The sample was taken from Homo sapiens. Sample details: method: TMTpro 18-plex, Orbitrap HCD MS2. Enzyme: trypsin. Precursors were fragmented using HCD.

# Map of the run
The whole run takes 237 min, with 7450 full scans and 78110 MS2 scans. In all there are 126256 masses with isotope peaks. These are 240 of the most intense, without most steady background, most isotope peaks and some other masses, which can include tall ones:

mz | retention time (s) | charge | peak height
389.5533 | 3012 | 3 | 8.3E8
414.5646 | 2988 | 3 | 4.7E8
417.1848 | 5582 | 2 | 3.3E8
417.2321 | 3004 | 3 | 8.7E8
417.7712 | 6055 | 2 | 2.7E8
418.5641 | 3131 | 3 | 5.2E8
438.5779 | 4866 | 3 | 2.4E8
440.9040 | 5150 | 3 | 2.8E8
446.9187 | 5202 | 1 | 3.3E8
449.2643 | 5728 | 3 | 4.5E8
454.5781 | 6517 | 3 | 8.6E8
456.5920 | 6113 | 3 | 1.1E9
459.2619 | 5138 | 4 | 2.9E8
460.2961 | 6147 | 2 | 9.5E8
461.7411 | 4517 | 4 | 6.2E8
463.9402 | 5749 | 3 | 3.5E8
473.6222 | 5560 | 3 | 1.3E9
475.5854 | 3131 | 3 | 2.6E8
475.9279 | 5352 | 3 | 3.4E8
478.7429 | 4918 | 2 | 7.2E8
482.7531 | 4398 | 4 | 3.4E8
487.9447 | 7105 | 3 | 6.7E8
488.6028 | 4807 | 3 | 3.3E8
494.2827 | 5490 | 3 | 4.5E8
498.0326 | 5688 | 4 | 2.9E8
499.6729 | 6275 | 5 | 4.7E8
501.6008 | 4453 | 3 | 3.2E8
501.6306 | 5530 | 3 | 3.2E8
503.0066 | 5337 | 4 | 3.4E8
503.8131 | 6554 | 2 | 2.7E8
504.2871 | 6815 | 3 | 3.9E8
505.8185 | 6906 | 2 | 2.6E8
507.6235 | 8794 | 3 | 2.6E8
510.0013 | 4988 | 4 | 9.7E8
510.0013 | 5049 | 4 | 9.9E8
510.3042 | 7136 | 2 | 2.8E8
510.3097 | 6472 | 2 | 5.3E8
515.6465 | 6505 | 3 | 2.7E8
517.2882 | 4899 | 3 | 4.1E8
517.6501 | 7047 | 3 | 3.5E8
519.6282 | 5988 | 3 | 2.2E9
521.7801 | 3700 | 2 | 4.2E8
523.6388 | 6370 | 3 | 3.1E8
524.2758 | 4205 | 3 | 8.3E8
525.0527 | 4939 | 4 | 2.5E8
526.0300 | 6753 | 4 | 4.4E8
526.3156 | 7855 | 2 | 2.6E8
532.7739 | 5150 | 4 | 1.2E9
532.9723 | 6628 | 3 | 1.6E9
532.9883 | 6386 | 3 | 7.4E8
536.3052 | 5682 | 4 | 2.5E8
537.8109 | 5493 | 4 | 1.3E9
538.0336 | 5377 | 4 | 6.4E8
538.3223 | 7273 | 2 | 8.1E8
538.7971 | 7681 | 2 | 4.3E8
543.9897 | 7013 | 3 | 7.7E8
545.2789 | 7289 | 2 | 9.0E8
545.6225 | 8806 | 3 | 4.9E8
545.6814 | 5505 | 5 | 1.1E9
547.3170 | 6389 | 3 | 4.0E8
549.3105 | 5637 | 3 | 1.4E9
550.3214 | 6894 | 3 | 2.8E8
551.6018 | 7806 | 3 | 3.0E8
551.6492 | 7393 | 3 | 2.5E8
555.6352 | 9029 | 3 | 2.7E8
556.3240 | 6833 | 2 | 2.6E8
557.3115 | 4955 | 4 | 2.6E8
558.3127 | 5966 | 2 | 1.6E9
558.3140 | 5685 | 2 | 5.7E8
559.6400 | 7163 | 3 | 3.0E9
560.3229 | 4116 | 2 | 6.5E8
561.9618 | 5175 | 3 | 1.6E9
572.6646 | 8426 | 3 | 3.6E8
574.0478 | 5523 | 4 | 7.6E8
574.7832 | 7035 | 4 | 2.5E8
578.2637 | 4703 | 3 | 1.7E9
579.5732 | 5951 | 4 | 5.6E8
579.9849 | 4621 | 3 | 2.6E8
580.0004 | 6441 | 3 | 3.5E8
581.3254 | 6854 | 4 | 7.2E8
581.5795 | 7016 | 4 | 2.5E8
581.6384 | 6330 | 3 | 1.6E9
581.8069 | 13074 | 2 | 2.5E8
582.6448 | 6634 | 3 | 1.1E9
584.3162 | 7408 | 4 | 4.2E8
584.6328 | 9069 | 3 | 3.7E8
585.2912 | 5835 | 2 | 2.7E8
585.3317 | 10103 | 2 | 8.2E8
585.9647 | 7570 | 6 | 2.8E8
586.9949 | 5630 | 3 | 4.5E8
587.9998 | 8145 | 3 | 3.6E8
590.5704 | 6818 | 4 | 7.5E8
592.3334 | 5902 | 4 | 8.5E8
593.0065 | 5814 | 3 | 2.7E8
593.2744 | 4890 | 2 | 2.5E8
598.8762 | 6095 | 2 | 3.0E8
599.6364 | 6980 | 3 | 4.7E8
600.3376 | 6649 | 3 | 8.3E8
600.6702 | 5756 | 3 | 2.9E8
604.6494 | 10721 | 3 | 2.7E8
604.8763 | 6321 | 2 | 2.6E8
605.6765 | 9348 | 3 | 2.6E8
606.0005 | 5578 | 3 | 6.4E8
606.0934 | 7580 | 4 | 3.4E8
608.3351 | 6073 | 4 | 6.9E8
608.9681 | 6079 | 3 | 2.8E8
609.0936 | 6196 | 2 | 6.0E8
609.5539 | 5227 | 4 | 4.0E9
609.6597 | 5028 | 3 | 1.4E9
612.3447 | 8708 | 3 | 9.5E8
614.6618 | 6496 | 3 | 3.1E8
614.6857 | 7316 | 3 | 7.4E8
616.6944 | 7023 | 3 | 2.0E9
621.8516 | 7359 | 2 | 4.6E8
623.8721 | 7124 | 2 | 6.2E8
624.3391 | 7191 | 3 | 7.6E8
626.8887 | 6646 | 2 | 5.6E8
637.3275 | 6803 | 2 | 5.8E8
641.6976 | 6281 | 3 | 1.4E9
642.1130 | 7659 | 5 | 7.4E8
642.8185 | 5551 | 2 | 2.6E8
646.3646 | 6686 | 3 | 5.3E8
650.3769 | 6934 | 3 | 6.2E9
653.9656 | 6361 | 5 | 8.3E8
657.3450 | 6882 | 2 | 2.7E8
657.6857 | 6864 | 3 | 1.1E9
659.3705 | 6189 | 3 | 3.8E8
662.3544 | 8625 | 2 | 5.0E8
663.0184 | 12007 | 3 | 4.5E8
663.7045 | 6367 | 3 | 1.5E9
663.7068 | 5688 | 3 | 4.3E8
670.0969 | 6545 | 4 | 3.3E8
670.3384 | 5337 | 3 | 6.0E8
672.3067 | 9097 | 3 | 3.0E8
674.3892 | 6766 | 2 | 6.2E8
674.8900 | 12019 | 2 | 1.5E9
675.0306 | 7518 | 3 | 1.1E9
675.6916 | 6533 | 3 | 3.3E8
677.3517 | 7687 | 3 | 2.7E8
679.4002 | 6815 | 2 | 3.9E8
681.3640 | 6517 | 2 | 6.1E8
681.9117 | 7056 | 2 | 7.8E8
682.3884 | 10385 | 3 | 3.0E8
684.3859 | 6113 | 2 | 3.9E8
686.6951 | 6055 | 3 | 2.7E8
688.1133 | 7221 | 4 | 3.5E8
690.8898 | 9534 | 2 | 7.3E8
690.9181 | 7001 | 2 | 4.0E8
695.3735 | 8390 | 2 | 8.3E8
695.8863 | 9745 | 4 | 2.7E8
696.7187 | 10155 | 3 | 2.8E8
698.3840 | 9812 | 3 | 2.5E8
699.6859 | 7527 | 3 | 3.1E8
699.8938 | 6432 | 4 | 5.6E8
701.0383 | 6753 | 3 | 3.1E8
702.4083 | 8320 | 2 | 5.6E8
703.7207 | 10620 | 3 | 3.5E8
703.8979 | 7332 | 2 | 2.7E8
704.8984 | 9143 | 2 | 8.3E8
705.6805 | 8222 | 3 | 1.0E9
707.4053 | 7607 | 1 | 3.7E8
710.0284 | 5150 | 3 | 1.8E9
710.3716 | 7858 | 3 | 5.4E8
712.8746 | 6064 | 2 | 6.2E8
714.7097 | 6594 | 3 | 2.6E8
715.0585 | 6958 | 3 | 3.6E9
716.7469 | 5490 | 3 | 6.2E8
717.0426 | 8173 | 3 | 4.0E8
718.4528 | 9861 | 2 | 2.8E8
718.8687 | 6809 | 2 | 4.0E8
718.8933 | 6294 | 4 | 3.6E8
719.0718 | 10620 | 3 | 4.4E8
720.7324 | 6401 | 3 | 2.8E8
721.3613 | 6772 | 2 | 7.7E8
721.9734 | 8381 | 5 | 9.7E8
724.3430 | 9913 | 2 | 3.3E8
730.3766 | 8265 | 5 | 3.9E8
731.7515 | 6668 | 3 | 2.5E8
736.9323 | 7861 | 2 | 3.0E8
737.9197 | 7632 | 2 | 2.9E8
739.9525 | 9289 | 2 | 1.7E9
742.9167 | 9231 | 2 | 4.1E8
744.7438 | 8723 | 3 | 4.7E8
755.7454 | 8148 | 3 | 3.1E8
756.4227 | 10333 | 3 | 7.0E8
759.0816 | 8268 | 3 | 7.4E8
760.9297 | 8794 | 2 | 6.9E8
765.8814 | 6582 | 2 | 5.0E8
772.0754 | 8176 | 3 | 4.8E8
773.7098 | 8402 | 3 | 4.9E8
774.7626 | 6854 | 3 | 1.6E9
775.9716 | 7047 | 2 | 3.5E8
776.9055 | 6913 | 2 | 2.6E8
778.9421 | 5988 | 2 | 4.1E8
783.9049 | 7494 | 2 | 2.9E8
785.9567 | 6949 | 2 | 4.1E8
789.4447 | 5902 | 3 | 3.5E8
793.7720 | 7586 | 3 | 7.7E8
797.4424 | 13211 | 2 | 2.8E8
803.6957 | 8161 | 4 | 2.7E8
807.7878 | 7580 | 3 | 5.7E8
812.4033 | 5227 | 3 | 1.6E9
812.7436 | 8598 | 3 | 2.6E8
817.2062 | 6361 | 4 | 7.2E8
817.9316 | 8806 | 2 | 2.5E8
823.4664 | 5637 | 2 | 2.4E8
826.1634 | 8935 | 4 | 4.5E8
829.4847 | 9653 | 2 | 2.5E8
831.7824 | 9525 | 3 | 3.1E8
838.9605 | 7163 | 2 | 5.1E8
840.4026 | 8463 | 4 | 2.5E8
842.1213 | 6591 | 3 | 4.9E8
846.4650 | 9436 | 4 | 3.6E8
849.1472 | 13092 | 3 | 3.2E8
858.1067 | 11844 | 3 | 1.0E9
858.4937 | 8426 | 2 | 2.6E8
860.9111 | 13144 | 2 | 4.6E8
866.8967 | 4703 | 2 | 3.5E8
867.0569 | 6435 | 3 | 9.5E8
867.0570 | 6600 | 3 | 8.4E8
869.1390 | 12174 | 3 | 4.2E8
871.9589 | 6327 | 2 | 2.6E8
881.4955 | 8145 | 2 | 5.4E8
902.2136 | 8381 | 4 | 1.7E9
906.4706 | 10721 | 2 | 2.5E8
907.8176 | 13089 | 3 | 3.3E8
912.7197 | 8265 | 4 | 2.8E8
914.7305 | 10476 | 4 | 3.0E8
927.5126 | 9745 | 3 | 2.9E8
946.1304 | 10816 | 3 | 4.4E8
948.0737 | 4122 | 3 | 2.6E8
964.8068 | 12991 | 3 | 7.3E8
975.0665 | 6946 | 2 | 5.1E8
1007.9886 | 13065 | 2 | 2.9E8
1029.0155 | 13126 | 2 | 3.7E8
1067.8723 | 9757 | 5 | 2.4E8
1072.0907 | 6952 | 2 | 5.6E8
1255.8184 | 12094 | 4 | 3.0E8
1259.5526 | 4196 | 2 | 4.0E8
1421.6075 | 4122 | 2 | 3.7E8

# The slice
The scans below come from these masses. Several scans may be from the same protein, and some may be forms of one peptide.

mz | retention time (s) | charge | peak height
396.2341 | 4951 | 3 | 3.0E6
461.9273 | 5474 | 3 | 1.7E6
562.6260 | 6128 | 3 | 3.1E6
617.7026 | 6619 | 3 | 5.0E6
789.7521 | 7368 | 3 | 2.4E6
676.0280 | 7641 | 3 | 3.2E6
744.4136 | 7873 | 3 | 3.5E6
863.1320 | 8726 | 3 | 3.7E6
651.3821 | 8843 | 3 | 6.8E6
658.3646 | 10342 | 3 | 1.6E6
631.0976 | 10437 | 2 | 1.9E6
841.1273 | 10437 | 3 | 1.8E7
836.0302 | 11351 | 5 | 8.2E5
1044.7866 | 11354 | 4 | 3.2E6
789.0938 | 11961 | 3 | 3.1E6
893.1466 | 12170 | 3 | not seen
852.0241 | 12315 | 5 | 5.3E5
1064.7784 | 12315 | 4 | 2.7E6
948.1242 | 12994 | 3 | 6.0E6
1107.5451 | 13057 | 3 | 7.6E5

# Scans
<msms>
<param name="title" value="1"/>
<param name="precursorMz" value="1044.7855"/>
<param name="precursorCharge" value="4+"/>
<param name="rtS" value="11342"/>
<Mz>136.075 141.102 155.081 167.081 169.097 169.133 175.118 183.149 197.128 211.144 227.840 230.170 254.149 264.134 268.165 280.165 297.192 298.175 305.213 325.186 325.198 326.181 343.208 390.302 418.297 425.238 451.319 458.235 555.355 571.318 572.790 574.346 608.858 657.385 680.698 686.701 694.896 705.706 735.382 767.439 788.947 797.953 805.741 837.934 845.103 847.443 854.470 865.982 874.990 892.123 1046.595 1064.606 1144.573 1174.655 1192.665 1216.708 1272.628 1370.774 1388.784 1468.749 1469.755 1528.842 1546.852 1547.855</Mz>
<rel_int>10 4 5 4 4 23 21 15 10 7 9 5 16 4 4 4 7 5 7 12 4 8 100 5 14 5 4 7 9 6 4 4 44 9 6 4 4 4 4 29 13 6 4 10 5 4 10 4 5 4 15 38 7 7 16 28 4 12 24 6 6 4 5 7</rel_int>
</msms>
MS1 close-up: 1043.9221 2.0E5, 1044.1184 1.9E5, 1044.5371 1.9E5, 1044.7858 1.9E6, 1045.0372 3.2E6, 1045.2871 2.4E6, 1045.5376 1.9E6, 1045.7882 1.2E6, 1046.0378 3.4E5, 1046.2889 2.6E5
Peptide: [+304.2071]-IHC[+57.0215]K[+304.2071]S[+79.9663]PPPSPGPLGYS[+79.9663]SVGTPVGAPLSPVLDPAR, very weak, 25%; or [+304.2071]-IHC[+57.0215]K[+304.2071]S[+79.9663]PPPSPGPLGYSSVGT[+79.9663]PVGAPLSPVLDPAR, very weak, 20%; or [+304.2071]-IHC[+57.0215]K[+304.2071]S[+79.9663]PPPSPGPLGYSS[+79.9663]VGTPVGAPLSPVLDPAR, very weak, 20%; or [+304.2071]-IHC[+57.0215]K[+304.2071]S[+79.9663]PPPSPGPLGYSSVGTPVGAPLS[+79.9663]PVLDPAR, very weak, 10%
These differ only in where the modification sits.
Protein: Zinc finger protein ZIC 5 (ZIC5, Q96T25), if the peptide is right
What each peak is for the first candidate: imm. Y (136.075) | internal AP-CO (141.102) | internal PG (155.081) | internal AP (169.097) | internal PV-CO (169.133) | y1 (175.118) | internal PL-CO (183.149) | internal PV (197.128) | internal PL (211.144) | internal PVG (254.149) | internal GPL (268.165) | internal TPV-H2O (280.165) | internal TPV (298.175) | cleaved tag (305.213) | internal GPLG (325.186) | y3-H2O (325.198) | y3-NH3 (326.181) | y3 (343.208) | a1 (390.302) | b1 (418.297) | internal PVLD (425.238) | y4 (458.235) | b2 (555.355) | y5 (571.318) | b4++ (574.346) | b5-H3PO4++ (608.858) | b6-H3PO4++ (657.385) | y14++ (694.896) | y7 (767.439) | b9-H3PO4++ (797.953) | b9-H2O++ (837.934) | y8 (854.470) | b11-H3PO4++ (874.990) | y10-H2O (1046.595) | y10 (1064.606) | y12-H2O (1174.655) | y12 (1192.665) | b5-H3PO4 (1216.708) | y14-H2O (1370.774) | y14 (1388.784) | y16-H2O (1528.842) | y16 (1546.852) | y16 isotope (1547.855)

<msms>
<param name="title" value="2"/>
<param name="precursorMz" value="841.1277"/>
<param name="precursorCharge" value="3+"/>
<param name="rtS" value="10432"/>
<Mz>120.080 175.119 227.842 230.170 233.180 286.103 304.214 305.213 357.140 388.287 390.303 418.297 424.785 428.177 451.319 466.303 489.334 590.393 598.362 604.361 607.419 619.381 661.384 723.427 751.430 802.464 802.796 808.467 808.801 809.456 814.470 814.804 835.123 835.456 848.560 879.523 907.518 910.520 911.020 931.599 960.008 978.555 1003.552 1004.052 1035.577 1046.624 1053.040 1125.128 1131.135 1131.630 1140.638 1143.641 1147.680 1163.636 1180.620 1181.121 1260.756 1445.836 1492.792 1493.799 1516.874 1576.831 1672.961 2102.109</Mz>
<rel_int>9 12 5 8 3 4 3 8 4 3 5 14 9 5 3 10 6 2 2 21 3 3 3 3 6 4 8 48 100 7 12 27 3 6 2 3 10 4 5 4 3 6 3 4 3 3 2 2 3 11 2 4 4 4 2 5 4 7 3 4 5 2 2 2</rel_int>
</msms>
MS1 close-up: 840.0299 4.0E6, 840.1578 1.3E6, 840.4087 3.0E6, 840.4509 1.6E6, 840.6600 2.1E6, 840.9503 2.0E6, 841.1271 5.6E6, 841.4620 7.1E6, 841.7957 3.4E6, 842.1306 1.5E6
Peptide: [+304.2071]-LADFGVAGQLTDT[+79.9663]QIK[+304.2071]R, very strong, 99%
Protein: Serine/threonine-protein kinase 26 (STK26, Q9P289) (or a close relative)
What each peak is: imm. F (120.080) | y1 (175.119) | y2++ (304.214) | cleaved tag (305.213) | a1 (390.303) | b1 (418.297) | y4++ (424.785) | y5-H3PO4++ (466.303) | b2 (489.334) | y2-NH3 (590.393) | b3 (604.361) | y2 (607.419) | y10-H3PO4++ (723.427) | b4 (751.430) | precursor-H2O+++ (835.123) | precursor-NH3+++ (835.456) | y4 (848.560) | a6 (879.523) | b6 (907.518) | y14-H3PO4++ (910.520) | y14-H3PO4++ isotope (911.020) | y5-H3PO4 (931.599) | b7 (978.555) | y16-H3PO4++ (1003.552) | y16-H3PO4++ isotope (1004.052) | b8 (1035.577) | y6-H3PO4 (1046.624) | y7-H3PO4 (1147.680) | b9 (1163.636) | y8-H3PO4 (1260.756) | y10-H3PO4 (1445.836) | b12 (1492.792) | b12 isotope (1493.799) | y11-H3PO4 (1516.874) | y13-H3PO4 (1672.961)

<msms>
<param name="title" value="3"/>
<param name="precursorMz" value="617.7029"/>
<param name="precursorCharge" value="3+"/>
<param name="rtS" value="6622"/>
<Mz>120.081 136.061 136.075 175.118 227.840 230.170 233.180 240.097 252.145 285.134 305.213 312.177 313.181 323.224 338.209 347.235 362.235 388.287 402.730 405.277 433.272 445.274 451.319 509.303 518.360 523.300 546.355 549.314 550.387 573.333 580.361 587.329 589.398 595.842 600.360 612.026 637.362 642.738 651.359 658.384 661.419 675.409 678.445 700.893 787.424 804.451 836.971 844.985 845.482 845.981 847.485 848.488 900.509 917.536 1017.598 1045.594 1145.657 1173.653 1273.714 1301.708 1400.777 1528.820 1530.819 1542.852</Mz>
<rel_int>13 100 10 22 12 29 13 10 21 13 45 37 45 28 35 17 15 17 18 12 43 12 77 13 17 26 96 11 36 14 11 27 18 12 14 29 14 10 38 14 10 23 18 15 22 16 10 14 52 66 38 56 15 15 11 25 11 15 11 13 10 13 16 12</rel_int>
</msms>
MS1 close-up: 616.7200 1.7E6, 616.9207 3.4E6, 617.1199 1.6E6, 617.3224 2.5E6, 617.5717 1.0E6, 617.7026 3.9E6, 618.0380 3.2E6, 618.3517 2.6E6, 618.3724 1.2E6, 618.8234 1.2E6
Peptide: [+304.2071]-RVDELQQQVK[+304.2071], very strong, 99%
Protein: Golgin subfamily A member 5 (GOLGA5, Q8TBA6)
What each peak is: cleaved tag (305.213) | b3++ (338.209) | b4++ (402.730) | y1 (451.319) | b6++ (523.300) | y2 (550.387) | b7++ (587.329) | precursor-NH3+++ (612.026) | y8-H2O++ (637.362) | b8++ (651.359) | b3-NH3 (658.384) | y3-NH3 (661.419) | b3 (675.409) | y3 (678.445) | b9++ (700.893) | b4-NH3 (787.424) | b4 (804.451) | b5-NH3 (900.509) | b5 (917.536) | a6 (1017.598) | b6 (1045.594) | a7 (1145.657) | b7 (1173.653) | y8-H2O (1273.714) | b8 (1301.708) | b9 (1400.777)

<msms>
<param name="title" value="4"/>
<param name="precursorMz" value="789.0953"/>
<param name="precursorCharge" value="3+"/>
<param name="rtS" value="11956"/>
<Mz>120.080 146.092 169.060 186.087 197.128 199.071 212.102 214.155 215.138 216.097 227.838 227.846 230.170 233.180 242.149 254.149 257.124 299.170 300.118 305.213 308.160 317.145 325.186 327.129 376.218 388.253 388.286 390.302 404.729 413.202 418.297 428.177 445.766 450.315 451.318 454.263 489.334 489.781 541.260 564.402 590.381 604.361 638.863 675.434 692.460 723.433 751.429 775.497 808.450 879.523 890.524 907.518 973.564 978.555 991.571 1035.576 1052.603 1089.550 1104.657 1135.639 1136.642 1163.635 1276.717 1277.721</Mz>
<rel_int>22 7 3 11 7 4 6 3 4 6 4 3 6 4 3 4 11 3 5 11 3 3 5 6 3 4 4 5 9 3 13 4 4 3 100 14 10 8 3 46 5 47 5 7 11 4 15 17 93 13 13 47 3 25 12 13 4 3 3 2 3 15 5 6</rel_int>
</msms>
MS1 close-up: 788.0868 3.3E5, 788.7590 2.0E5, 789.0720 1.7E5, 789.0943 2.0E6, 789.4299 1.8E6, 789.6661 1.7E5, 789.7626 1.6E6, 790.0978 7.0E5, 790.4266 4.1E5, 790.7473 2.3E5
Against scan 2, this peptide measures about 156.10 Da lighter. The peaks in common include scan 2's b1, b2, b3, b4, b6, b7, b8 and b9. Shifted by that mass: that scan's y2 to 451.318 (y1 here), y4 to 692.460 (y3 here).
Peptide: [+304.2071]-LADFGVAGQLTDT[+79.9663]QIK[+304.2071], very strong, 99%
Protein: Serine/threonine-protein kinase 26 (STK26, Q9P289) (or a close relative)
What each peak is: imm. F (120.080) | internal GQ (186.087) | internal LT-H2O (197.128) | internal QL-CO (214.155) | internal LT (215.138) | internal QL (242.149) | internal AGQ (257.124) | internal GQL (299.170) | cleaved tag (305.213) | y4-H3PO4++ (388.253) | a1 (390.302) | b1 (418.297) | y5-H3PO4++ (445.766) | y1 (451.318) | b2 (489.334) | y2 (564.402) | b3 (604.361) | y3-NH3 (675.434) | y3 (692.460) | a4 (723.433) | b4 (751.429) | y4-H3PO4 (775.497) | b5 (808.450) | a6 (879.523) | y5-H3PO4 (890.524) | b6 (907.518) | b7 (978.555) | y6-H3PO4 (991.571) | b8 (1035.576) | y6 (1089.550) | y7-H3PO4 (1104.657) | a9 (1135.639) | a9 isotope (1136.642) | b9 (1163.635) | b10 (1276.717) | b10 isotope (1277.721)

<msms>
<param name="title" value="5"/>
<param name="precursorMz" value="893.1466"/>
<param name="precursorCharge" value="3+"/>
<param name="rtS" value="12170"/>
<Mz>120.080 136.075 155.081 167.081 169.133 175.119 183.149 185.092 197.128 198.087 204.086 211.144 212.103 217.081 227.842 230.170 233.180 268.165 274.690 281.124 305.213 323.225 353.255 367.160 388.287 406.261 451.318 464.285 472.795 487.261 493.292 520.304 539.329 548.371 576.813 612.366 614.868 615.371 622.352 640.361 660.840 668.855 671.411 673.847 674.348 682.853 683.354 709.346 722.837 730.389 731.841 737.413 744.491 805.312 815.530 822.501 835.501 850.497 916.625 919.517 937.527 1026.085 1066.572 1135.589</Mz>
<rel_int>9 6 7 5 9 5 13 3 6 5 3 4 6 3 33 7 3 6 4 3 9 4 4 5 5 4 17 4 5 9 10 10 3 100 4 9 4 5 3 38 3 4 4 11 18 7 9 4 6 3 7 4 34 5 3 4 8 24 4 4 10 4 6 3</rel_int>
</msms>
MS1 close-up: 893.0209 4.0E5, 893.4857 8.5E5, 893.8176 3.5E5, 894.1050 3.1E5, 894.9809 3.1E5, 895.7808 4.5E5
Peptide: [+304.2071]-TSFPLSES[+79.9663]QTLLSSAPVPK[+304.2071], moderate, 75%; or [+304.2071]-TSFPLSESQT[+79.9663]LLSSAPVPK[+304.2071], very weak, 15%
These differ only in where the modification sits.
Protein: Isoform 3 of GON-4-like protein (GON4L, Q3T8J9-3) (or a close relative)
What each peak is for the first candidate: imm. F (120.080) | internal PV-CO (169.133) | internal PL-CO (183.149) | internal PV (197.128) | internal PL (211.144) | internal SE (217.081) | internal APV (268.165) | y2++ (274.690) | cleaved tag (305.213) | b1 (406.261) | y1 (451.318) | b2 (493.292) | y2 (548.371) | a3 (612.366) | b3-H2O (622.352) | b3 (640.361) | b4 (737.413) | y4 (744.491) | y5 (815.530) | a5 (822.501) | b5 (850.497) | b6-H2O (919.517) | b6 (937.527) | b7 (1066.572) | b8-H3PO4 (1135.589)

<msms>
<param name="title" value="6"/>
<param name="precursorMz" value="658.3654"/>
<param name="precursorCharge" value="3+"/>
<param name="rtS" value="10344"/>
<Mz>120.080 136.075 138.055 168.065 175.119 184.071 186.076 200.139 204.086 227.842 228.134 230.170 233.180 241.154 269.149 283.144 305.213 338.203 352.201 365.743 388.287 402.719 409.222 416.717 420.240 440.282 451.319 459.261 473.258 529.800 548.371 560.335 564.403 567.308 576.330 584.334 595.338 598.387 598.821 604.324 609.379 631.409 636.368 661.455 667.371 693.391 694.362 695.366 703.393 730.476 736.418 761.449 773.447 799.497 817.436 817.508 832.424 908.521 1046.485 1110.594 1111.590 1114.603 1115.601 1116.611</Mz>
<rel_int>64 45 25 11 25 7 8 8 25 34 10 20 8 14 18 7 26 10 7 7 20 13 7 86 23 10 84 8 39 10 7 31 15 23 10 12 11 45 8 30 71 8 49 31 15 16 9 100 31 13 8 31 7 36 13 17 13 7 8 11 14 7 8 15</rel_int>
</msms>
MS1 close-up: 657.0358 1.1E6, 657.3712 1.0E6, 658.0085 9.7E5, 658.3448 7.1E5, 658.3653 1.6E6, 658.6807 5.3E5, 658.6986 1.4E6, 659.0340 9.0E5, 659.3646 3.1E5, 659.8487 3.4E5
Peptide: [+304.2071]-DFQHLISS[+79.9663]PLK[+304.2071], very strong, 98%
Protein: Transcription termination factor 1 (TTF1, Q15361)
What each peak is: imm. F (120.080) | cleaved tag (305.213) | y4-H3PO4++ (365.743) | b4++ (416.717) | b1 (420.240) | y1 (451.319) | b5++ (473.258) | b6++ (529.800) | y2 (564.403) | b2 (567.308) | y3 (661.455) | a3 (667.371) | b3 (695.366) | y4-H3PO4 (730.476) | y5-H3PO4 (817.508) | b4 (832.424)

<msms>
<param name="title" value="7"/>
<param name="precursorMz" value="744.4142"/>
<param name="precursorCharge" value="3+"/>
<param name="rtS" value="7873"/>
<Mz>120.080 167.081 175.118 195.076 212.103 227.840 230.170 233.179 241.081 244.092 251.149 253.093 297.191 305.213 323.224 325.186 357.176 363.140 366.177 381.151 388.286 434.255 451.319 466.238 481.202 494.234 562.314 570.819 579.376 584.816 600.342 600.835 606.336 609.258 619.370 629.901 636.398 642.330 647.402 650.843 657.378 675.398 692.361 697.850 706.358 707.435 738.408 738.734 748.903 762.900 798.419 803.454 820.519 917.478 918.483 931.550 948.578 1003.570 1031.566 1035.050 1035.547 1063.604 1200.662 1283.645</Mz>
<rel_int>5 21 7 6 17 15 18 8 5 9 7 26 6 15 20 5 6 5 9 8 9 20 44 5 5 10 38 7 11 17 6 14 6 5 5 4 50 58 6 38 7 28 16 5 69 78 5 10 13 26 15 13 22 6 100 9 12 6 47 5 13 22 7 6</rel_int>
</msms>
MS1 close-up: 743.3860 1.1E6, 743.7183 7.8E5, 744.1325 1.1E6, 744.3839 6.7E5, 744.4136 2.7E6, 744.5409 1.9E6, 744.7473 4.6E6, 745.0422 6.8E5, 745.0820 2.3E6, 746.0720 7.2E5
Peptide: [+304.2071]-EQLQDLHDQIAGQK[+304.2071], very strong, 99%
Protein: Golgin subfamily A member 5 (GOLGA5, Q8TBA6)
What each peak is: internal QD (244.092) | internal LH (251.149) | internal HD (253.093) | cleaved tag (305.213) | internal LQD (357.176) | internal DLH (366.177) | internal HDQ (381.151) | b1 (434.255) | y1 (451.319) | internal DLHD (481.202) | internal QDLH (494.234) | b2 (562.314) | y2 (579.376) | b7++ (584.816) | y8++ (600.835) | y3-NH3 (619.370) | y3 (636.398) | b8++ (642.330) | a3 (647.402) | y9++ (657.378) | b3 (675.398) | b9-NH3++ (697.850) | b9++ (706.358) | y4 (707.435) | precursor-H2O+++ (738.408) | precursor-NH3+++ (738.734) | b10++ (762.900) | b11++ (798.419) | b4 (803.454) | y5 (820.519) | b5 (918.483) | y6-NH3 (931.550) | y6 (948.578) | a6 (1003.570) | b6 (1031.566) | y7 (1063.604) | y8 (1200.662) | b8 (1283.645)

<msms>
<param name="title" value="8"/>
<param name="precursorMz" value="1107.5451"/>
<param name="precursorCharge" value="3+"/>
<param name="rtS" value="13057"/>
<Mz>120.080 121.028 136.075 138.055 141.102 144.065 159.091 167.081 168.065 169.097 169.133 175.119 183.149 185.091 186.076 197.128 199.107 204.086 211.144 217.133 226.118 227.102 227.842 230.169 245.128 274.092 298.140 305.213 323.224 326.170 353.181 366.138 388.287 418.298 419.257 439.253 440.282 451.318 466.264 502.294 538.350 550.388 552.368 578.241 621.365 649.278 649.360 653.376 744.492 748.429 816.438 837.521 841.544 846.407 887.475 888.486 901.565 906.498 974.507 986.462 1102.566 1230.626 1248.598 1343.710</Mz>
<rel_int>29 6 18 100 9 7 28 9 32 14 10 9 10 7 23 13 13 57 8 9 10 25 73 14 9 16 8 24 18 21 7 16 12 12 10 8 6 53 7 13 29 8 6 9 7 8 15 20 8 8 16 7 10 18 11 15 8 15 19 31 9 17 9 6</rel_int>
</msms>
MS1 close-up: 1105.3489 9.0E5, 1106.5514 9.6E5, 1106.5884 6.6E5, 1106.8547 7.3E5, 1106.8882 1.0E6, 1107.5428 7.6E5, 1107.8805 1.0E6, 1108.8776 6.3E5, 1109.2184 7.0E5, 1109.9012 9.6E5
Peptide: [+304.2071]-NT[+79.9663]FVGTPFWM[+15.9949]APEVIQQSAYDSK[+304.2071], very strong, 99%
Protein: Serine/threonine-protein kinase 26 (STK26, Q9P289)
What each peak is: imm. F (120.080) | imm. Y (136.075) | imm. W (159.091) | internal APE (298.140) | cleaved tag (305.213) | internal PEV (326.170) | b1 (419.257) | internal PEVI (439.253) | y1 (451.318) | b2-H3PO4 (502.294) | y2 (538.350) | internal PFWM[+15.9949] (578.241) | internal PFWM[+15.9949]A (649.278) | b3-H3PO4 (649.360) | y3 (653.376) | b4-H3PO4 (748.429) | y4 (816.438) | b4 (846.407) | y5 (887.475) | b6-H3PO4 (906.498) | y6 (974.507) | b6-H2O (986.462) | y7 (1102.566) | y8 (1230.626) | b8 (1248.598) | y9 (1343.710)

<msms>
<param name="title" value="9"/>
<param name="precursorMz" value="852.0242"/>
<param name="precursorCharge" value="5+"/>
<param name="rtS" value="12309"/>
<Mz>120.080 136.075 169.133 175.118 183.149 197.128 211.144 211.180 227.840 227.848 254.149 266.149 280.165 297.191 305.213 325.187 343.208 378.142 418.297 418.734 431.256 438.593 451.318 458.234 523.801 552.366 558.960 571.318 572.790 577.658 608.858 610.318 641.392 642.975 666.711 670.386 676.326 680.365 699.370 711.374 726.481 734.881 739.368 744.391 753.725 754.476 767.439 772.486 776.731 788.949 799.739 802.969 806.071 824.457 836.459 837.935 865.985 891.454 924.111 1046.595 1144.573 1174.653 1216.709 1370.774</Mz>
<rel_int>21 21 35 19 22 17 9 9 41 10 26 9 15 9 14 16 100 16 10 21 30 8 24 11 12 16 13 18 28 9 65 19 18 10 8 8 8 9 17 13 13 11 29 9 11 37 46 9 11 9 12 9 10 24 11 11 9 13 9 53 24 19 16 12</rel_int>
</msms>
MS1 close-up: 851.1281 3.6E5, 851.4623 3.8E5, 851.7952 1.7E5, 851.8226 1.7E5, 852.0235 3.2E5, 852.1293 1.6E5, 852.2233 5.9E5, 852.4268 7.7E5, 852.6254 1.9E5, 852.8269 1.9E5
Peptide: [+304.2071]-IHC[+57.0215]K[+304.2071]S[+79.9663]PPPS[+79.9663]PGPLGYSSVGTPVGAPLS[+79.9663]PVLDPAR, moderate, 75%; or [+304.2071]-IHC[+57.0215]K[+304.2071]S[+79.9663]PPPSPGPLGYSSVGT[+79.9663]PVGAPLS[+79.9663]PVLDPAR, very weak, 5%
These differ only in where the modification sits.
Protein: Zinc finger protein ZIC 5 (ZIC5, Q96T25), if the peptide is right
What each peak is for the first candidate: imm. Y (136.075) | internal PV-CO (169.133) | y1 (175.118) | internal PL-CO (183.149) | internal PV (197.128) | internal PL (211.144) | internal PVG (254.149) | cleaved tag (305.213) | internal GPLG (325.187) | y3 (343.208) | internal PLS[+79.9663] (378.142) | b1 (418.297) | y8-H3PO4++ (418.734) | y4 (458.234) | y10-H3PO4++ (523.801) | y5 (571.318) | y10++ (572.790) | b5-H3PO4++ (608.858) | b11+++ (642.975) | y6 (670.386) | y14++ (734.881) | y7 (767.439) | y8-H3PO4 (836.459) | b9-H3PO4++ (837.935) | y10-H3PO4 (1046.595) | y10 (1144.573) | y12-H3PO4 (1174.653) | b5-H3PO4 (1216.709) | y14-H3PO4 (1370.774)

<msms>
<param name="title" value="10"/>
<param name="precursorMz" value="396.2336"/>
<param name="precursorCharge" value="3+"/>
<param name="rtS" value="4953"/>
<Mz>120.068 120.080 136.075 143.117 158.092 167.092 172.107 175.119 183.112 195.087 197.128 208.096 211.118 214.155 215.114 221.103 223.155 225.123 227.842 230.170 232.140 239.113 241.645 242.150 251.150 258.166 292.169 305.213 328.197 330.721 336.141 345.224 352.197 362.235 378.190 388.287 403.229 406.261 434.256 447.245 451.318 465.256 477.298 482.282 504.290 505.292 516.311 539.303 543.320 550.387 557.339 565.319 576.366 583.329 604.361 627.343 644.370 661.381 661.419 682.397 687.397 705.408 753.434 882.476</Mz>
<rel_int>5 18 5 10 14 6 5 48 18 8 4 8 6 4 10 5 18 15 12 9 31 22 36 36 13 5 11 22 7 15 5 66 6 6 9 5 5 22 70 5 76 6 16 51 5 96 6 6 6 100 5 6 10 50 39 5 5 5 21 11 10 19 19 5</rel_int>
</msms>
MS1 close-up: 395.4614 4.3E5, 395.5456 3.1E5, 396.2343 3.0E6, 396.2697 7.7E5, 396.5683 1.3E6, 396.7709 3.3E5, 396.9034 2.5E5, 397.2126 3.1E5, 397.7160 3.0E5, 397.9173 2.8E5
Peptide: [+304.2071]-EAVTHIGR, very strong, 99%
Protein: Eukaryotic translation initiation factor 4E (EIF4E, P06730)
What each peak is: y1-NH3 (158.092) | y1 (175.119) | internal TH-CO (211.118) | y2-NH3 (215.114) | internal TH-H2O (221.103) | internal HI-CO (223.155) | y2 (232.140) | internal TH (239.113) | y4++ (241.645) | internal HI (251.150) | y5++ (292.169) | cleaved tag (305.213) | y3-NH3 (328.197) | y3 (345.224) | internal THI (352.197) | a1 (406.261) | b1 (434.256) | y4-NH3 (465.256) | a2 (477.298) | y4 (482.282) | b2 (505.292) | y5-H2O (565.319) | a3 (576.366) | y5 (583.329) | b3 (604.361) | y6 (682.397) | b4-H2O (687.397) | b4 (705.408) | y7 (753.434)

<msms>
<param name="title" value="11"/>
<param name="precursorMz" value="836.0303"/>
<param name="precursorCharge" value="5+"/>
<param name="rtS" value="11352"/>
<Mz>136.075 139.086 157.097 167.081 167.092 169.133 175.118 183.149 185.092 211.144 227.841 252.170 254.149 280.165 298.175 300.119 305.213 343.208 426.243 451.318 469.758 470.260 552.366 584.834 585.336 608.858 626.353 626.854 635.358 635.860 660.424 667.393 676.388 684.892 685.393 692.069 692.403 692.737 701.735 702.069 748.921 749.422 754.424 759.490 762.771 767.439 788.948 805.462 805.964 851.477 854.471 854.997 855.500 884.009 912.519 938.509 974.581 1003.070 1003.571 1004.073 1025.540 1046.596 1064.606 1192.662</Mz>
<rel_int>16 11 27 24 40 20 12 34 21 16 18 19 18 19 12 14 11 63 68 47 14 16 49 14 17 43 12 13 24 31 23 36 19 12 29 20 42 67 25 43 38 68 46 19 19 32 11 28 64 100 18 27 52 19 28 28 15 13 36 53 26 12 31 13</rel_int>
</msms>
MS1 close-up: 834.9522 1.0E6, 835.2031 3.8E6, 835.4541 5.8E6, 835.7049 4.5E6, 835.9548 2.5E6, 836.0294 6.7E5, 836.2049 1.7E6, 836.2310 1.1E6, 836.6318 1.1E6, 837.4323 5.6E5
Peptide: [+304.2071]-IHC[+57.0215]K[+304.2071]S[+79.9663]PPPS[+79.9663]PGPLGYSSVGTPVGAPLSPVLDPAR, very weak, 30%; or [+304.2071]-IHC[+57.0215]K[+304.2071]S[+79.9663]PPPSPGPLGYSSVGT[+79.9663]PVGAPLSPVLDPAR, very weak, 10%; or [+304.2071]-IHC[+57.0215]K[+304.2071]S[+79.9663]PPPSPGPLGYS[+79.9663]SVGTPVGAPLSPVLDPAR, very weak, 5%; or [+304.2071]-IHC[+57.0215]K[+304.2071]S[+79.9663]PPPSPGPLGYSS[+79.9663]VGTPVGAPLSPVLDPAR, very weak, 5%
These differ only in where the modification sits.
Protein: Zinc finger protein ZIC 5 (ZIC5, Q96T25), if the peptide is right
What each peak is for the first candidate: imm. Y (136.075) | y1 (175.118) | cleaved tag (305.213) | y3 (343.208) | b5-H3PO4++ (608.858) | y7-H2O (749.422) | y7 (767.439) | y8 (854.471) | y10-H2O (1046.596) | y10 (1064.606) | y12 (1192.662)

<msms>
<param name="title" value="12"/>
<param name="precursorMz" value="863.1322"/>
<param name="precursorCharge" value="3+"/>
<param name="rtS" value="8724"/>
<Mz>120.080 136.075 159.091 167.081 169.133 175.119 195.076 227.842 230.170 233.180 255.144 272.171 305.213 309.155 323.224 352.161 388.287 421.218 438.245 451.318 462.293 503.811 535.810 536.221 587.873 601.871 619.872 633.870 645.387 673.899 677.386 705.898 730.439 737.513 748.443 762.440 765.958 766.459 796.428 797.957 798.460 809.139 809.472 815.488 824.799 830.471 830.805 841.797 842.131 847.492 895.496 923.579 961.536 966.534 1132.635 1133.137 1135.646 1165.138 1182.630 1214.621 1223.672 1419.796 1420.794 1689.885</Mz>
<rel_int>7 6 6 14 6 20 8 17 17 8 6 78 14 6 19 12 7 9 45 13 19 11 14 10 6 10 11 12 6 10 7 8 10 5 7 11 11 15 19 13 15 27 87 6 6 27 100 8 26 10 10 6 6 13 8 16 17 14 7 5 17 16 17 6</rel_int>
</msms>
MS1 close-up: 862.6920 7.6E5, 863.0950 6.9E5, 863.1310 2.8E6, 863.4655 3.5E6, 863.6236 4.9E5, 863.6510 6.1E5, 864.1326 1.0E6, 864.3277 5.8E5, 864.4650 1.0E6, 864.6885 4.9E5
Peptide: [+304.2071]-K[+304.2071]GEM[+15.9949]PVSGLAVGSTLPS[+79.9663]PR, very strong, 99%
Protein: Isoform 3 of GON-4-like protein (GON4L, Q3T8J9-3)
What each peak is: y1 (175.119) | y2-NH3 (255.144) | y2 (272.171) | cleaved tag (305.213) | y4-H3PO4 (438.245) | b3++ (462.293) | b4++ (535.810) | y4 (536.221) | b6++ (633.870) | b7++ (677.386) | b8++ (705.898) | b1 (737.513) | b9++ (762.440) | y8-H3PO4 (796.428) | b10++ (797.957) | b10++ isotope (798.460) | precursor-H3PO4+++ (830.471) | precursor-CH4SO+++ (841.797) | b11++ (847.492) | y9-H3PO4 (895.496) | b3 (923.579) | b14-NH3++ (961.536) | y10-H3PO4 (966.534) | y13-H3PO4 (1223.672) | y15-H3PO4 (1419.796) | y15-H3PO4 isotope (1420.794)

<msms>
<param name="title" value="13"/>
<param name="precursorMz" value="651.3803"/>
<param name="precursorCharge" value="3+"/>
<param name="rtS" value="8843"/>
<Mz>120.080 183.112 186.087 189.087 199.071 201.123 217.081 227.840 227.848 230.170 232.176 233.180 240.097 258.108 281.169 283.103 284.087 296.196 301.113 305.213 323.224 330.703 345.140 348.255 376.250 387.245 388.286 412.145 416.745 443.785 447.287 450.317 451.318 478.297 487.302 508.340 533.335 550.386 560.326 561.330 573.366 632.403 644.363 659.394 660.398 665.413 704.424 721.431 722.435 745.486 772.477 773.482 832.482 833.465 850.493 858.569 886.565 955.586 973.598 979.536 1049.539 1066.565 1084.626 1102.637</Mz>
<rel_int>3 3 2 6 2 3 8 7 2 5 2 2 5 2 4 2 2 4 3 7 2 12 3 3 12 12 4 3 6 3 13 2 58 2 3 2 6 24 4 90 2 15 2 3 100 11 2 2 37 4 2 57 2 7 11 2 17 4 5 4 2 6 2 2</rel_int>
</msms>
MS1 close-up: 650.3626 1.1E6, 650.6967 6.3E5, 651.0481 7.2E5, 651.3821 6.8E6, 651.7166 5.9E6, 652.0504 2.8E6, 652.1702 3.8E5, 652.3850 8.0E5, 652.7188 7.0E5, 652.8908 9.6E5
Peptide: [+304.2071]-AANVLLSEQGDVK[+304.2071], very strong, 99%
Protein: Serine/threonine-protein kinase 26 (STK26, Q9P289) (or a close relative)
What each peak is: internal LS-H2O (183.112) | internal AN (186.087) | internal SE-CO (189.087) | internal SE-H2O (199.071) | internal LS (201.123) | internal SE (217.081) | internal EQ-H2O (240.097) | internal EQ (258.108) | internal QGD (301.113) | cleaved tag (305.213) | internal SEQ (345.140) | a1 (348.255) | b1 (376.250) | y5-H2O++ (416.745) | b2 (447.287) | y1 (451.318) | a3 (533.335) | y2 (550.386) | b3 (561.330) | a4 (632.403) | b4 (660.398) | y3 (665.413) | y4-H2O (704.424) | y4 (722.435) | a5 (745.486) | b5 (773.482) | y5-H2O (832.482) | y5-NH3 (833.465) | y5 (850.493) | a6 (858.569) | b6 (886.565) | b7-H2O (955.586) | b7 (973.598) | y6 (979.536) | y7-NH3 (1049.539) | y7 (1066.565) | b8-H2O (1084.626) | b8 (1102.637)

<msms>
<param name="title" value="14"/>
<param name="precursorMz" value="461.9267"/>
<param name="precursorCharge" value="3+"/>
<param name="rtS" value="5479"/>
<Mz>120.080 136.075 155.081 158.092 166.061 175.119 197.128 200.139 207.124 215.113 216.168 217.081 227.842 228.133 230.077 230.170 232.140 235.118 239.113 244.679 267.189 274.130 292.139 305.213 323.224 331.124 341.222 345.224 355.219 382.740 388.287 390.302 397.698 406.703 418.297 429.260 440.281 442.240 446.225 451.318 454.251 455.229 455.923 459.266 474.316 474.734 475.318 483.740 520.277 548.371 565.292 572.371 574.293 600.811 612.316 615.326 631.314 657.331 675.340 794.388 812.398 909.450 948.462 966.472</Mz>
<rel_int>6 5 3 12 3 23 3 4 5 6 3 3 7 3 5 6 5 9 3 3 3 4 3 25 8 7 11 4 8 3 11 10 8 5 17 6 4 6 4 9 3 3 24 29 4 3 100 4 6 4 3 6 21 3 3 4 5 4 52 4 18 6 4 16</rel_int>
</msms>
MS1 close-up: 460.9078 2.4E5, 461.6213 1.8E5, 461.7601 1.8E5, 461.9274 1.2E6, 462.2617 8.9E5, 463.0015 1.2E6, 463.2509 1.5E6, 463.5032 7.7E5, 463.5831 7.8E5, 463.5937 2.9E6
Peptide: [+304.2071]-LGPHTDNIGR, very strong, 99%
Protein: E3 ubiquitin-protein ligase TRIM65 (TRIM65, Q6PJ69)
What each peak is: internal GP (155.081) | y1-NH3 (158.092) | y1 (175.119) | internal NI-CO (200.139) | internal PH-CO (207.124) | y2-NH3 (215.113) | internal TD (217.081) | internal NI (228.133) | internal DN (230.077) | y2 (232.140) | internal PH (235.118) | internal HT (239.113) | internal GPH (292.139) | cleaved tag (305.213) | internal TDN (331.124) | y3 (345.224) | b4++ (355.219) | a1 (390.302) | y7-H2O++ (397.698) | y7++ (406.703) | b1 (418.297) | y4-NH3 (442.240) | y8-H2O++ (446.225) | b6-H2O++ (454.251) | y8++ (455.229) | precursor-H2O+++ (455.923) | y4 (459.266) | y9-H2O++ (474.734) | b2 (475.318) | y9++ (483.740) | b7++ (520.277) | b3 (572.371) | y5 (574.293) | y6-H2O (657.331) | y6 (675.340) | y7-H2O (794.388) | y7 (812.398) | y8 (909.450) | y9-H2O (948.462) | y9 (966.472)

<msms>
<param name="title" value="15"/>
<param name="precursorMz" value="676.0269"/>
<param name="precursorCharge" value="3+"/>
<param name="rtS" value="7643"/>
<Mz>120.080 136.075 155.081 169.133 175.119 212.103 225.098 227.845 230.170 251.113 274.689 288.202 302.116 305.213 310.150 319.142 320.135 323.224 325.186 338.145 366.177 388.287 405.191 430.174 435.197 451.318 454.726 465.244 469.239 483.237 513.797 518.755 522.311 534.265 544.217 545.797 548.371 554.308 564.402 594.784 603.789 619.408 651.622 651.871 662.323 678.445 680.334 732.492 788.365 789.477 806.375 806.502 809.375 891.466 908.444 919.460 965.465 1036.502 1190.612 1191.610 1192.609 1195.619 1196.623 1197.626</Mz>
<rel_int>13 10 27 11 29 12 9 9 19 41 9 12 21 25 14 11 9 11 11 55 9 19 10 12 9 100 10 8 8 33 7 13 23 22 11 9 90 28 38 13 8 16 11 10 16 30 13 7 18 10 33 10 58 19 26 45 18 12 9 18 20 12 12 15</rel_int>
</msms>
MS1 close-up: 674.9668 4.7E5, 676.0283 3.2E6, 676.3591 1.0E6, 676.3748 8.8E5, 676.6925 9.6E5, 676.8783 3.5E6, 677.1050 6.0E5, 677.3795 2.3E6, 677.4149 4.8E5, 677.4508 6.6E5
Peptide: [+42.0106]-AHSPVQSGLPGM[+15.9949]QNLK[+304.2071], very strong, 99%
Protein: a variant or close relative of Serine/threonine-protein kinase 26 (STK26, Q9P289)
What each peak is: b2 (251.113) | internal PGM[+15.9949] (302.116) | cleaved tag (305.213) | a3 (310.150) | b3-H2O (320.135) | internal PVQ (325.186) | b3 (338.145) | b7-H2O++ (366.177) | internal PGM[+15.9949]Q (430.174) | b4 (435.197) | y1 (451.318) | internal PVQSG (469.239) | y7-CH4SO++ (522.311) | b5 (534.265) | internal PGM[+15.9949]QN (544.217) | y7-NH3++ (545.797) | y7++ (554.308) | y2 (564.402) | b6 (662.323) | y3 (678.445) | b8-H2O (788.365) | y4-NH3 (789.477) | b8 (806.375) | y4 (806.502) | a9 (891.466) | b9 (919.460)
Probable co-eluting peptide: [+304.2071]-C[+57.0215]TGGEVGATSALAPK[+304.2071] [z=3] - y2 (548.371) | y3 (619.408) | b4 (680.334) | y4 (732.492) | b5 (809.375) | b6 (908.444) | b7 (965.465) | b8 (1036.502)

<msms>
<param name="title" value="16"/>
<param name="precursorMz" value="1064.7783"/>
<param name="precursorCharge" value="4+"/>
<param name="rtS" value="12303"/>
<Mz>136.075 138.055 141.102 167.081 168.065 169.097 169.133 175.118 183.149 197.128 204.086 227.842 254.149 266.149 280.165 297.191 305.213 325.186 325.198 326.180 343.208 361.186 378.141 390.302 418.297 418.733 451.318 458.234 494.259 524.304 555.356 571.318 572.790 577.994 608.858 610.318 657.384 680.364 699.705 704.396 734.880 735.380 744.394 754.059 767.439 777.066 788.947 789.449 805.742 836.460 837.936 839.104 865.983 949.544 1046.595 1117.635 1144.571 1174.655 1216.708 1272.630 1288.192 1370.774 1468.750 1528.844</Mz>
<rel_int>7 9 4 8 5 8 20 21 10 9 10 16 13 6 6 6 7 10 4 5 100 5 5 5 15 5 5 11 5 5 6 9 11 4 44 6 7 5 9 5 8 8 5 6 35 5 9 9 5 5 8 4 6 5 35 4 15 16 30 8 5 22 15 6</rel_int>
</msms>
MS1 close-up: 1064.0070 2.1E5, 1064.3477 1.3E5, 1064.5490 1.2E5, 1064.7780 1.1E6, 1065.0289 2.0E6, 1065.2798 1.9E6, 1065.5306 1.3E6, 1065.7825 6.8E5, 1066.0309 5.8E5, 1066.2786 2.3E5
Peptide: [+304.2071]-IHC[+57.0215]K[+304.2071]S[+79.9663]PPPS[+79.9663]PGPLGYSSVGTPVGAPLS[+79.9663]PVLDPAR, strong, 90%
Protein: Zinc finger protein ZIC 5 (ZIC5, Q96T25)
What each peak is: imm. Y (136.075) | internal AP-CO (141.102) | internal AP (169.097) | internal PV-CO (169.133) | y1 (175.118) | internal PV (197.128) | internal PVG (254.149) | cleaved tag (305.213) | internal GPLG (325.186) | y3-H2O (325.198) | y3-NH3 (326.180) | y3 (343.208) | internal PLS[+79.9663] (378.141) | a1 (390.302) | b1 (418.297) | y8-H3PO4++ (418.733) | y4 (458.234) | b2 (555.356) | y5 (571.318) | y10++ (572.790) | b5-H3PO4++ (608.858) | b6-H3PO4++ (657.384) | y14++ (734.880) | y14++ isotope (735.380) | y7 (767.439) | y8-H3PO4 (836.460) | b9-H3PO4++ (837.936) | y9-H3PO4 (949.544) | y10-H3PO4 (1046.595) | y11-H3PO4 (1117.635) | y10 (1144.571) | y12-H3PO4 (1174.655) | b5-H3PO4 (1216.708) | y12 (1272.630) | y14-H3PO4 (1370.774) | y14 (1468.750) | y16-H3PO4 (1528.844)

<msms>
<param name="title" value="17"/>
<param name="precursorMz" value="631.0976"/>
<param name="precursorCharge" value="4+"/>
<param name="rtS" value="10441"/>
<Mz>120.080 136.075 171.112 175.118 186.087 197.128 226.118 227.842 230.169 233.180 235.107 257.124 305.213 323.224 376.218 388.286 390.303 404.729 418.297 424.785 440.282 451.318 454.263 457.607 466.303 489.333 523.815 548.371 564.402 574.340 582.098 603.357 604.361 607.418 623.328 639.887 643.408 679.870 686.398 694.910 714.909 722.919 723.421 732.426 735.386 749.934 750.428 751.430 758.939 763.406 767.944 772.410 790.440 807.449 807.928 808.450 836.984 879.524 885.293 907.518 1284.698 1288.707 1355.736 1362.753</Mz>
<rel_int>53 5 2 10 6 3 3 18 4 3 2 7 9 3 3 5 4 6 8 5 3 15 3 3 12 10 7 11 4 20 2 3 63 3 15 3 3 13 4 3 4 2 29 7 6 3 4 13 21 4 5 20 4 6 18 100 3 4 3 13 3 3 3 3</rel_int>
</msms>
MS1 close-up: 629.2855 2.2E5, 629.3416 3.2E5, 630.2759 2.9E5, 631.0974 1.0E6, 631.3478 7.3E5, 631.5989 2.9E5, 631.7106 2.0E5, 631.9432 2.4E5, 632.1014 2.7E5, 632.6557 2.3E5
Same neutral mass as scan 2, at another charge and at about the same time. The peaks in common include that scan's b1, b2, b3, b4, b6, y1, y2 and y4++.
Peptide: [+304.2071]-LADFGVAGQLTDT[+79.9663]QIK[+304.2071]R, very strong, 98%
Protein: Serine/threonine-protein kinase 26 (STK26, Q9P289) (or a close relative)
What each peak is: imm. F (120.080) | internal VA (171.112) | y1 (175.118) | internal GQ (186.087) | internal AGQ (257.124) | cleaved tag (305.213) | a1 (390.303) | b1 (418.297) | y4++ (424.785) | y5-H3PO4++ (466.303) | b2 (489.333) | y6-H3PO4++ (523.815) | y7-H3PO4++ (574.340) | b3 (604.361) | y2 (607.418) | y7++ (623.328) | y8++ (679.870) | y9-H3PO4++ (694.910) | y10-H3PO4++ (723.421) | y9-NH3++ (735.386) | b4 (751.430) | y11-H3PO4++ (758.939) | y10-H2O++ (763.406) | y10++ (772.410) | b5-H2O (790.440) | y11++ (807.928) | b5 (808.450) | y13-H3PO4++ (836.984) | a6 (879.524) | b6 (907.518)

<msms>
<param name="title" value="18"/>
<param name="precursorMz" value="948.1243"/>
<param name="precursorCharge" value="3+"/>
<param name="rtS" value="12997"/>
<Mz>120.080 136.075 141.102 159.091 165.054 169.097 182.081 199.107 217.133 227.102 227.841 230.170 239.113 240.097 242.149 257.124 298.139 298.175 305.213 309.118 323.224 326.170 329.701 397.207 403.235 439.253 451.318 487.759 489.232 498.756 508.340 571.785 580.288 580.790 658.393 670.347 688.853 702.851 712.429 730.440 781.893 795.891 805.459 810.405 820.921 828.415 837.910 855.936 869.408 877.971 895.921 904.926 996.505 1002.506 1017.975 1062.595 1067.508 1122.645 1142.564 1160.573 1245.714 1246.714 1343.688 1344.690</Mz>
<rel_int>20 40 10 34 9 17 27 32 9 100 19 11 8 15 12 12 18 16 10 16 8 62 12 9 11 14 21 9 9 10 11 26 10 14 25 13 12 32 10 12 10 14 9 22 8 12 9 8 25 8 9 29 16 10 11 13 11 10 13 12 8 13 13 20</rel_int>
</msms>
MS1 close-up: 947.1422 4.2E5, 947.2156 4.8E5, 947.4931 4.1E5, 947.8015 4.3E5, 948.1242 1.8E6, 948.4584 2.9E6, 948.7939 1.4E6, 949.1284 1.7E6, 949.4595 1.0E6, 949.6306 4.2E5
Peptide: [+304.2071]-RNT[+79.9663]FVGTPFWM[+15.9949]APEVIQQSAY, very strong, 98%
Protein: Serine/threonine-protein kinase 26 (STK26, Q9P289)
What each peak is: imm. F (120.080) | imm. Y (136.075) | imm. W (159.091) | y1 (182.081) | internal APE (298.139) | cleaved tag (305.213) | internal PEV (326.170) | b3-H3PO4++ (329.701) | internal APEV (397.207) | b4-H3PO4++ (403.235) | internal PEVI (439.253) | b7-H2O++ (571.785) | b7++ (580.790) | b3-H3PO4 (658.393) | b9++ (702.851) | b10++ (795.891) | b4-H3PO4 (805.459) | b12-H3PO4++ (855.936) | b11++ (869.408) | b12-H2O++ (895.921) | b12++ (904.926) | b5 (1002.506) | b14++ (1017.975) | b7-H3PO4 (1062.595) | b15++ (1067.508) | b7-H2O (1142.564) | b7 (1160.573)

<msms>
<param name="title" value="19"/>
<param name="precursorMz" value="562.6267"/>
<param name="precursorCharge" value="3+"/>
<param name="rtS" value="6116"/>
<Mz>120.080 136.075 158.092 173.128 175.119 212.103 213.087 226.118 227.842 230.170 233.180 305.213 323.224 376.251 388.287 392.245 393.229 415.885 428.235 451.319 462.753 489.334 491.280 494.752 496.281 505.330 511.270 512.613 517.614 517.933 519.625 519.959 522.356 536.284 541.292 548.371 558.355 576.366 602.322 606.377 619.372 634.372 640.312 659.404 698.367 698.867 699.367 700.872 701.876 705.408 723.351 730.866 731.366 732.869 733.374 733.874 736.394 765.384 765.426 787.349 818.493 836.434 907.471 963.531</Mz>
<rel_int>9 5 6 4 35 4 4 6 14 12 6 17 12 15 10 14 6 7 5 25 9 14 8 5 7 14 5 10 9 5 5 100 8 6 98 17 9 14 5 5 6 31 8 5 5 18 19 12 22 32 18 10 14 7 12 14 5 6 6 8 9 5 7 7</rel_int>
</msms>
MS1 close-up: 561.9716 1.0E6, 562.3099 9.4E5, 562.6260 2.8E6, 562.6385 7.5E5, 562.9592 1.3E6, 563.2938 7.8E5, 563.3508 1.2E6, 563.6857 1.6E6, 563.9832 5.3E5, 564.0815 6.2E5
Peptide: [+304.2071]-SIEALM[+15.9949]EM[+15.9949]NRR, moderate, 65%
Protein: Disks large homolog 3 (DLG3, Q92796), if the peptide is right
What each peak is: y1-NH3 (158.092) | y1 (175.119) | cleaved tag (305.213) | b1 (392.245) | y3-NH3 (428.235) | b2 (505.330) | precursor-CH4SO+++ (541.292) | a3 (606.377) | b3 (634.372) | b4 (705.408) | b5 (818.493)

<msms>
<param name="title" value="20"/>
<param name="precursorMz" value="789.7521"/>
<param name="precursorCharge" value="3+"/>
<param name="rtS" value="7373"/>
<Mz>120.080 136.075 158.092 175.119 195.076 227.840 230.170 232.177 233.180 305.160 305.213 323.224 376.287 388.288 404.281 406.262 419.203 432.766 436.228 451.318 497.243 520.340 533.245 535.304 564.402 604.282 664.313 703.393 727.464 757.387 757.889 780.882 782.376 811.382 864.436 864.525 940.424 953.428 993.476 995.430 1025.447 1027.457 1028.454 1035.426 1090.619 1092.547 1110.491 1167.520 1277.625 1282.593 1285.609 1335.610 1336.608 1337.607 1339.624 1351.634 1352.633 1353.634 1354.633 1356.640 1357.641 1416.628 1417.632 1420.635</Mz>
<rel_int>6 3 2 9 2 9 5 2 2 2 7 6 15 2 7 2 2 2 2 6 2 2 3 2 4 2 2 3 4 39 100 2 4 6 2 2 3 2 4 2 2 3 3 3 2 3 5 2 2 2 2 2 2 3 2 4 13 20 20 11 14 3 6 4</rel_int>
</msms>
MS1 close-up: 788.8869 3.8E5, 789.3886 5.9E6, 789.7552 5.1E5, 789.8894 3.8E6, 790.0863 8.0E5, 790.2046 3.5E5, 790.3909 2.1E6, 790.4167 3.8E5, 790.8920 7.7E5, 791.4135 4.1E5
Peptide: [+304.2071]-TESNQEVANPEHYIK[+304.2071], strong, 90%
Protein: Eukaryotic translation initiation factor 4E (EIF4E, P06730)
What each peak is: imm. Y (136.075) | cleaved tag (305.213) | b1 (406.262) | y4++ (432.766) | y1 (451.318) | b2 (535.304) | y2 (564.402) | y3 (727.464) | b5 (864.436) | y4 (864.525) | b6 (993.476) | y6 (1090.619) | b7 (1092.547) | b9 (1277.625) | b10-NH3 (1357.641)

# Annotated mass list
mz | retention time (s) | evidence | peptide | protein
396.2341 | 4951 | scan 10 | [+304.2071]-EAVTHIGR | EIF4E
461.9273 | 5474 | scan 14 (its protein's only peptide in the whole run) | [+304.2071]-LGPHTDNIGR | TRIM65 (rests on one peptide)
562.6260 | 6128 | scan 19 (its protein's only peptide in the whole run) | [+304.2071]-SIEALM[+15.9949]EM[+15.9949]NRR (uncertain) | DLG3, if the peptide is right (rests on one peptide)
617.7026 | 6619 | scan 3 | [+304.2071]-RVDELQQQVK[+304.2071] | GOLGA5
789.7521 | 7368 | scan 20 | [+304.2071]-TESNQEVANPEHYIK[+304.2071] | EIF4E
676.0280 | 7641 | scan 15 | [+42.0106]-AHSPVQSGLPGM[+15.9949]QNLK[+304.2071] | a variant or close relative of STK26
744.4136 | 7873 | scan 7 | [+304.2071]-EQLQDLHDQIAGQK[+304.2071] | GOLGA5
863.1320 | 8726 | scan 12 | [+304.2071]-K[+304.2071]GEM[+15.9949]PVSGLAVGSTLPS[+79.9663]PR | GON4L
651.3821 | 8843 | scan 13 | [+304.2071]-AANVLLSEQGDVK[+304.2071] | STK26 (or a close relative)
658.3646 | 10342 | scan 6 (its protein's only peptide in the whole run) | [+304.2071]-DFQHLISS[+79.9663]PLK[+304.2071] | TTF1 (rests on one peptide)
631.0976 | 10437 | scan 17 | [+304.2071]-LADFGVAGQLTDT[+79.9663]QIK[+304.2071]R | STK26 (or a close relative)
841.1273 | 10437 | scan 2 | [+304.2071]-LADFGVAGQLTDT[+79.9663]QIK[+304.2071]R | STK26 (or a close relative)
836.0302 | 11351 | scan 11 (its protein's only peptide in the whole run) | [+304.2071]-IHC[+57.0215]K[+304.2071]S[+79.9663]PPPS[+79.9663]PGPLGYSSVGTPVGAPLSPVLDPAR (only a guess) | ZIC5, if the peptide is right (rests on one peptide)
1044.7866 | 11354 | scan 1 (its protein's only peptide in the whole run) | [+304.2071]-IHC[+57.0215]K[+304.2071]S[+79.9663]PPPSPGPLGYS[+79.9663]SVGTPVGAPLSPVLDPAR (only a guess) | ZIC5, if the peptide is right (rests on one peptide)
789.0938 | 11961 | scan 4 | [+304.2071]-LADFGVAGQLTDT[+79.9663]QIK[+304.2071] | STK26 (or a close relative)
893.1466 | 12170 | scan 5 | [+304.2071]-TSFPLSES[+79.9663]QTLLSSAPVPK[+304.2071] (site uncertain) | GON4L (or a close relative)
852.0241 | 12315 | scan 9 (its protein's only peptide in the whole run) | [+304.2071]-IHC[+57.0215]K[+304.2071]S[+79.9663]PPPS[+79.9663]PGPLGYSSVGTPVGAPLS[+79.9663]PVLDPAR (uncertain) | ZIC5, if the peptide is right (rests on one peptide)
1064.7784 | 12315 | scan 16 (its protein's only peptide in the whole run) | [+304.2071]-IHC[+57.0215]K[+304.2071]S[+79.9663]PPPS[+79.9663]PGPLGYSSVGTPVGAPLS[+79.9663]PVLDPAR | ZIC5 (rests on one peptide)
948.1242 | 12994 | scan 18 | [+304.2071]-RNT[+79.9663]FVGTPFWM[+15.9949]APEVIQQSAY | STK26
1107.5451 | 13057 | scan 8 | [+304.2071]-NT[+79.9663]FVGTPFWM[+15.9949]APEVIQQSAYDSK[+304.2071] | STK26

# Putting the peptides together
- Scans 2, 4, 8, 13, 15, 17 and 18: 6 peptides of Serine/threonine-protein kinase 26 (STK26, Q9P289) or of its close relatives.
- Scans 3 and 7: 2 peptides of Golgin subfamily A member 5 (GOLGA5, Q8TBA6). These scans cover residues 406-415 and 512-525 of its 731 residues.
- Scans 5 and 12: 2 peptides of Isoform 3 of GON-4-like protein (GON4L, Q3T8J9-3). These scans cover residues 1081-1099 and 1941-1959 of its 2240 residues. 1 of the peptides could also come from a close relative.
- Scans 10 and 20: 2 peptides of Eukaryotic translation initiation factor 4E (EIF4E, P06730). These scans cover residues 22-36 and 174-181 of its 217 residues.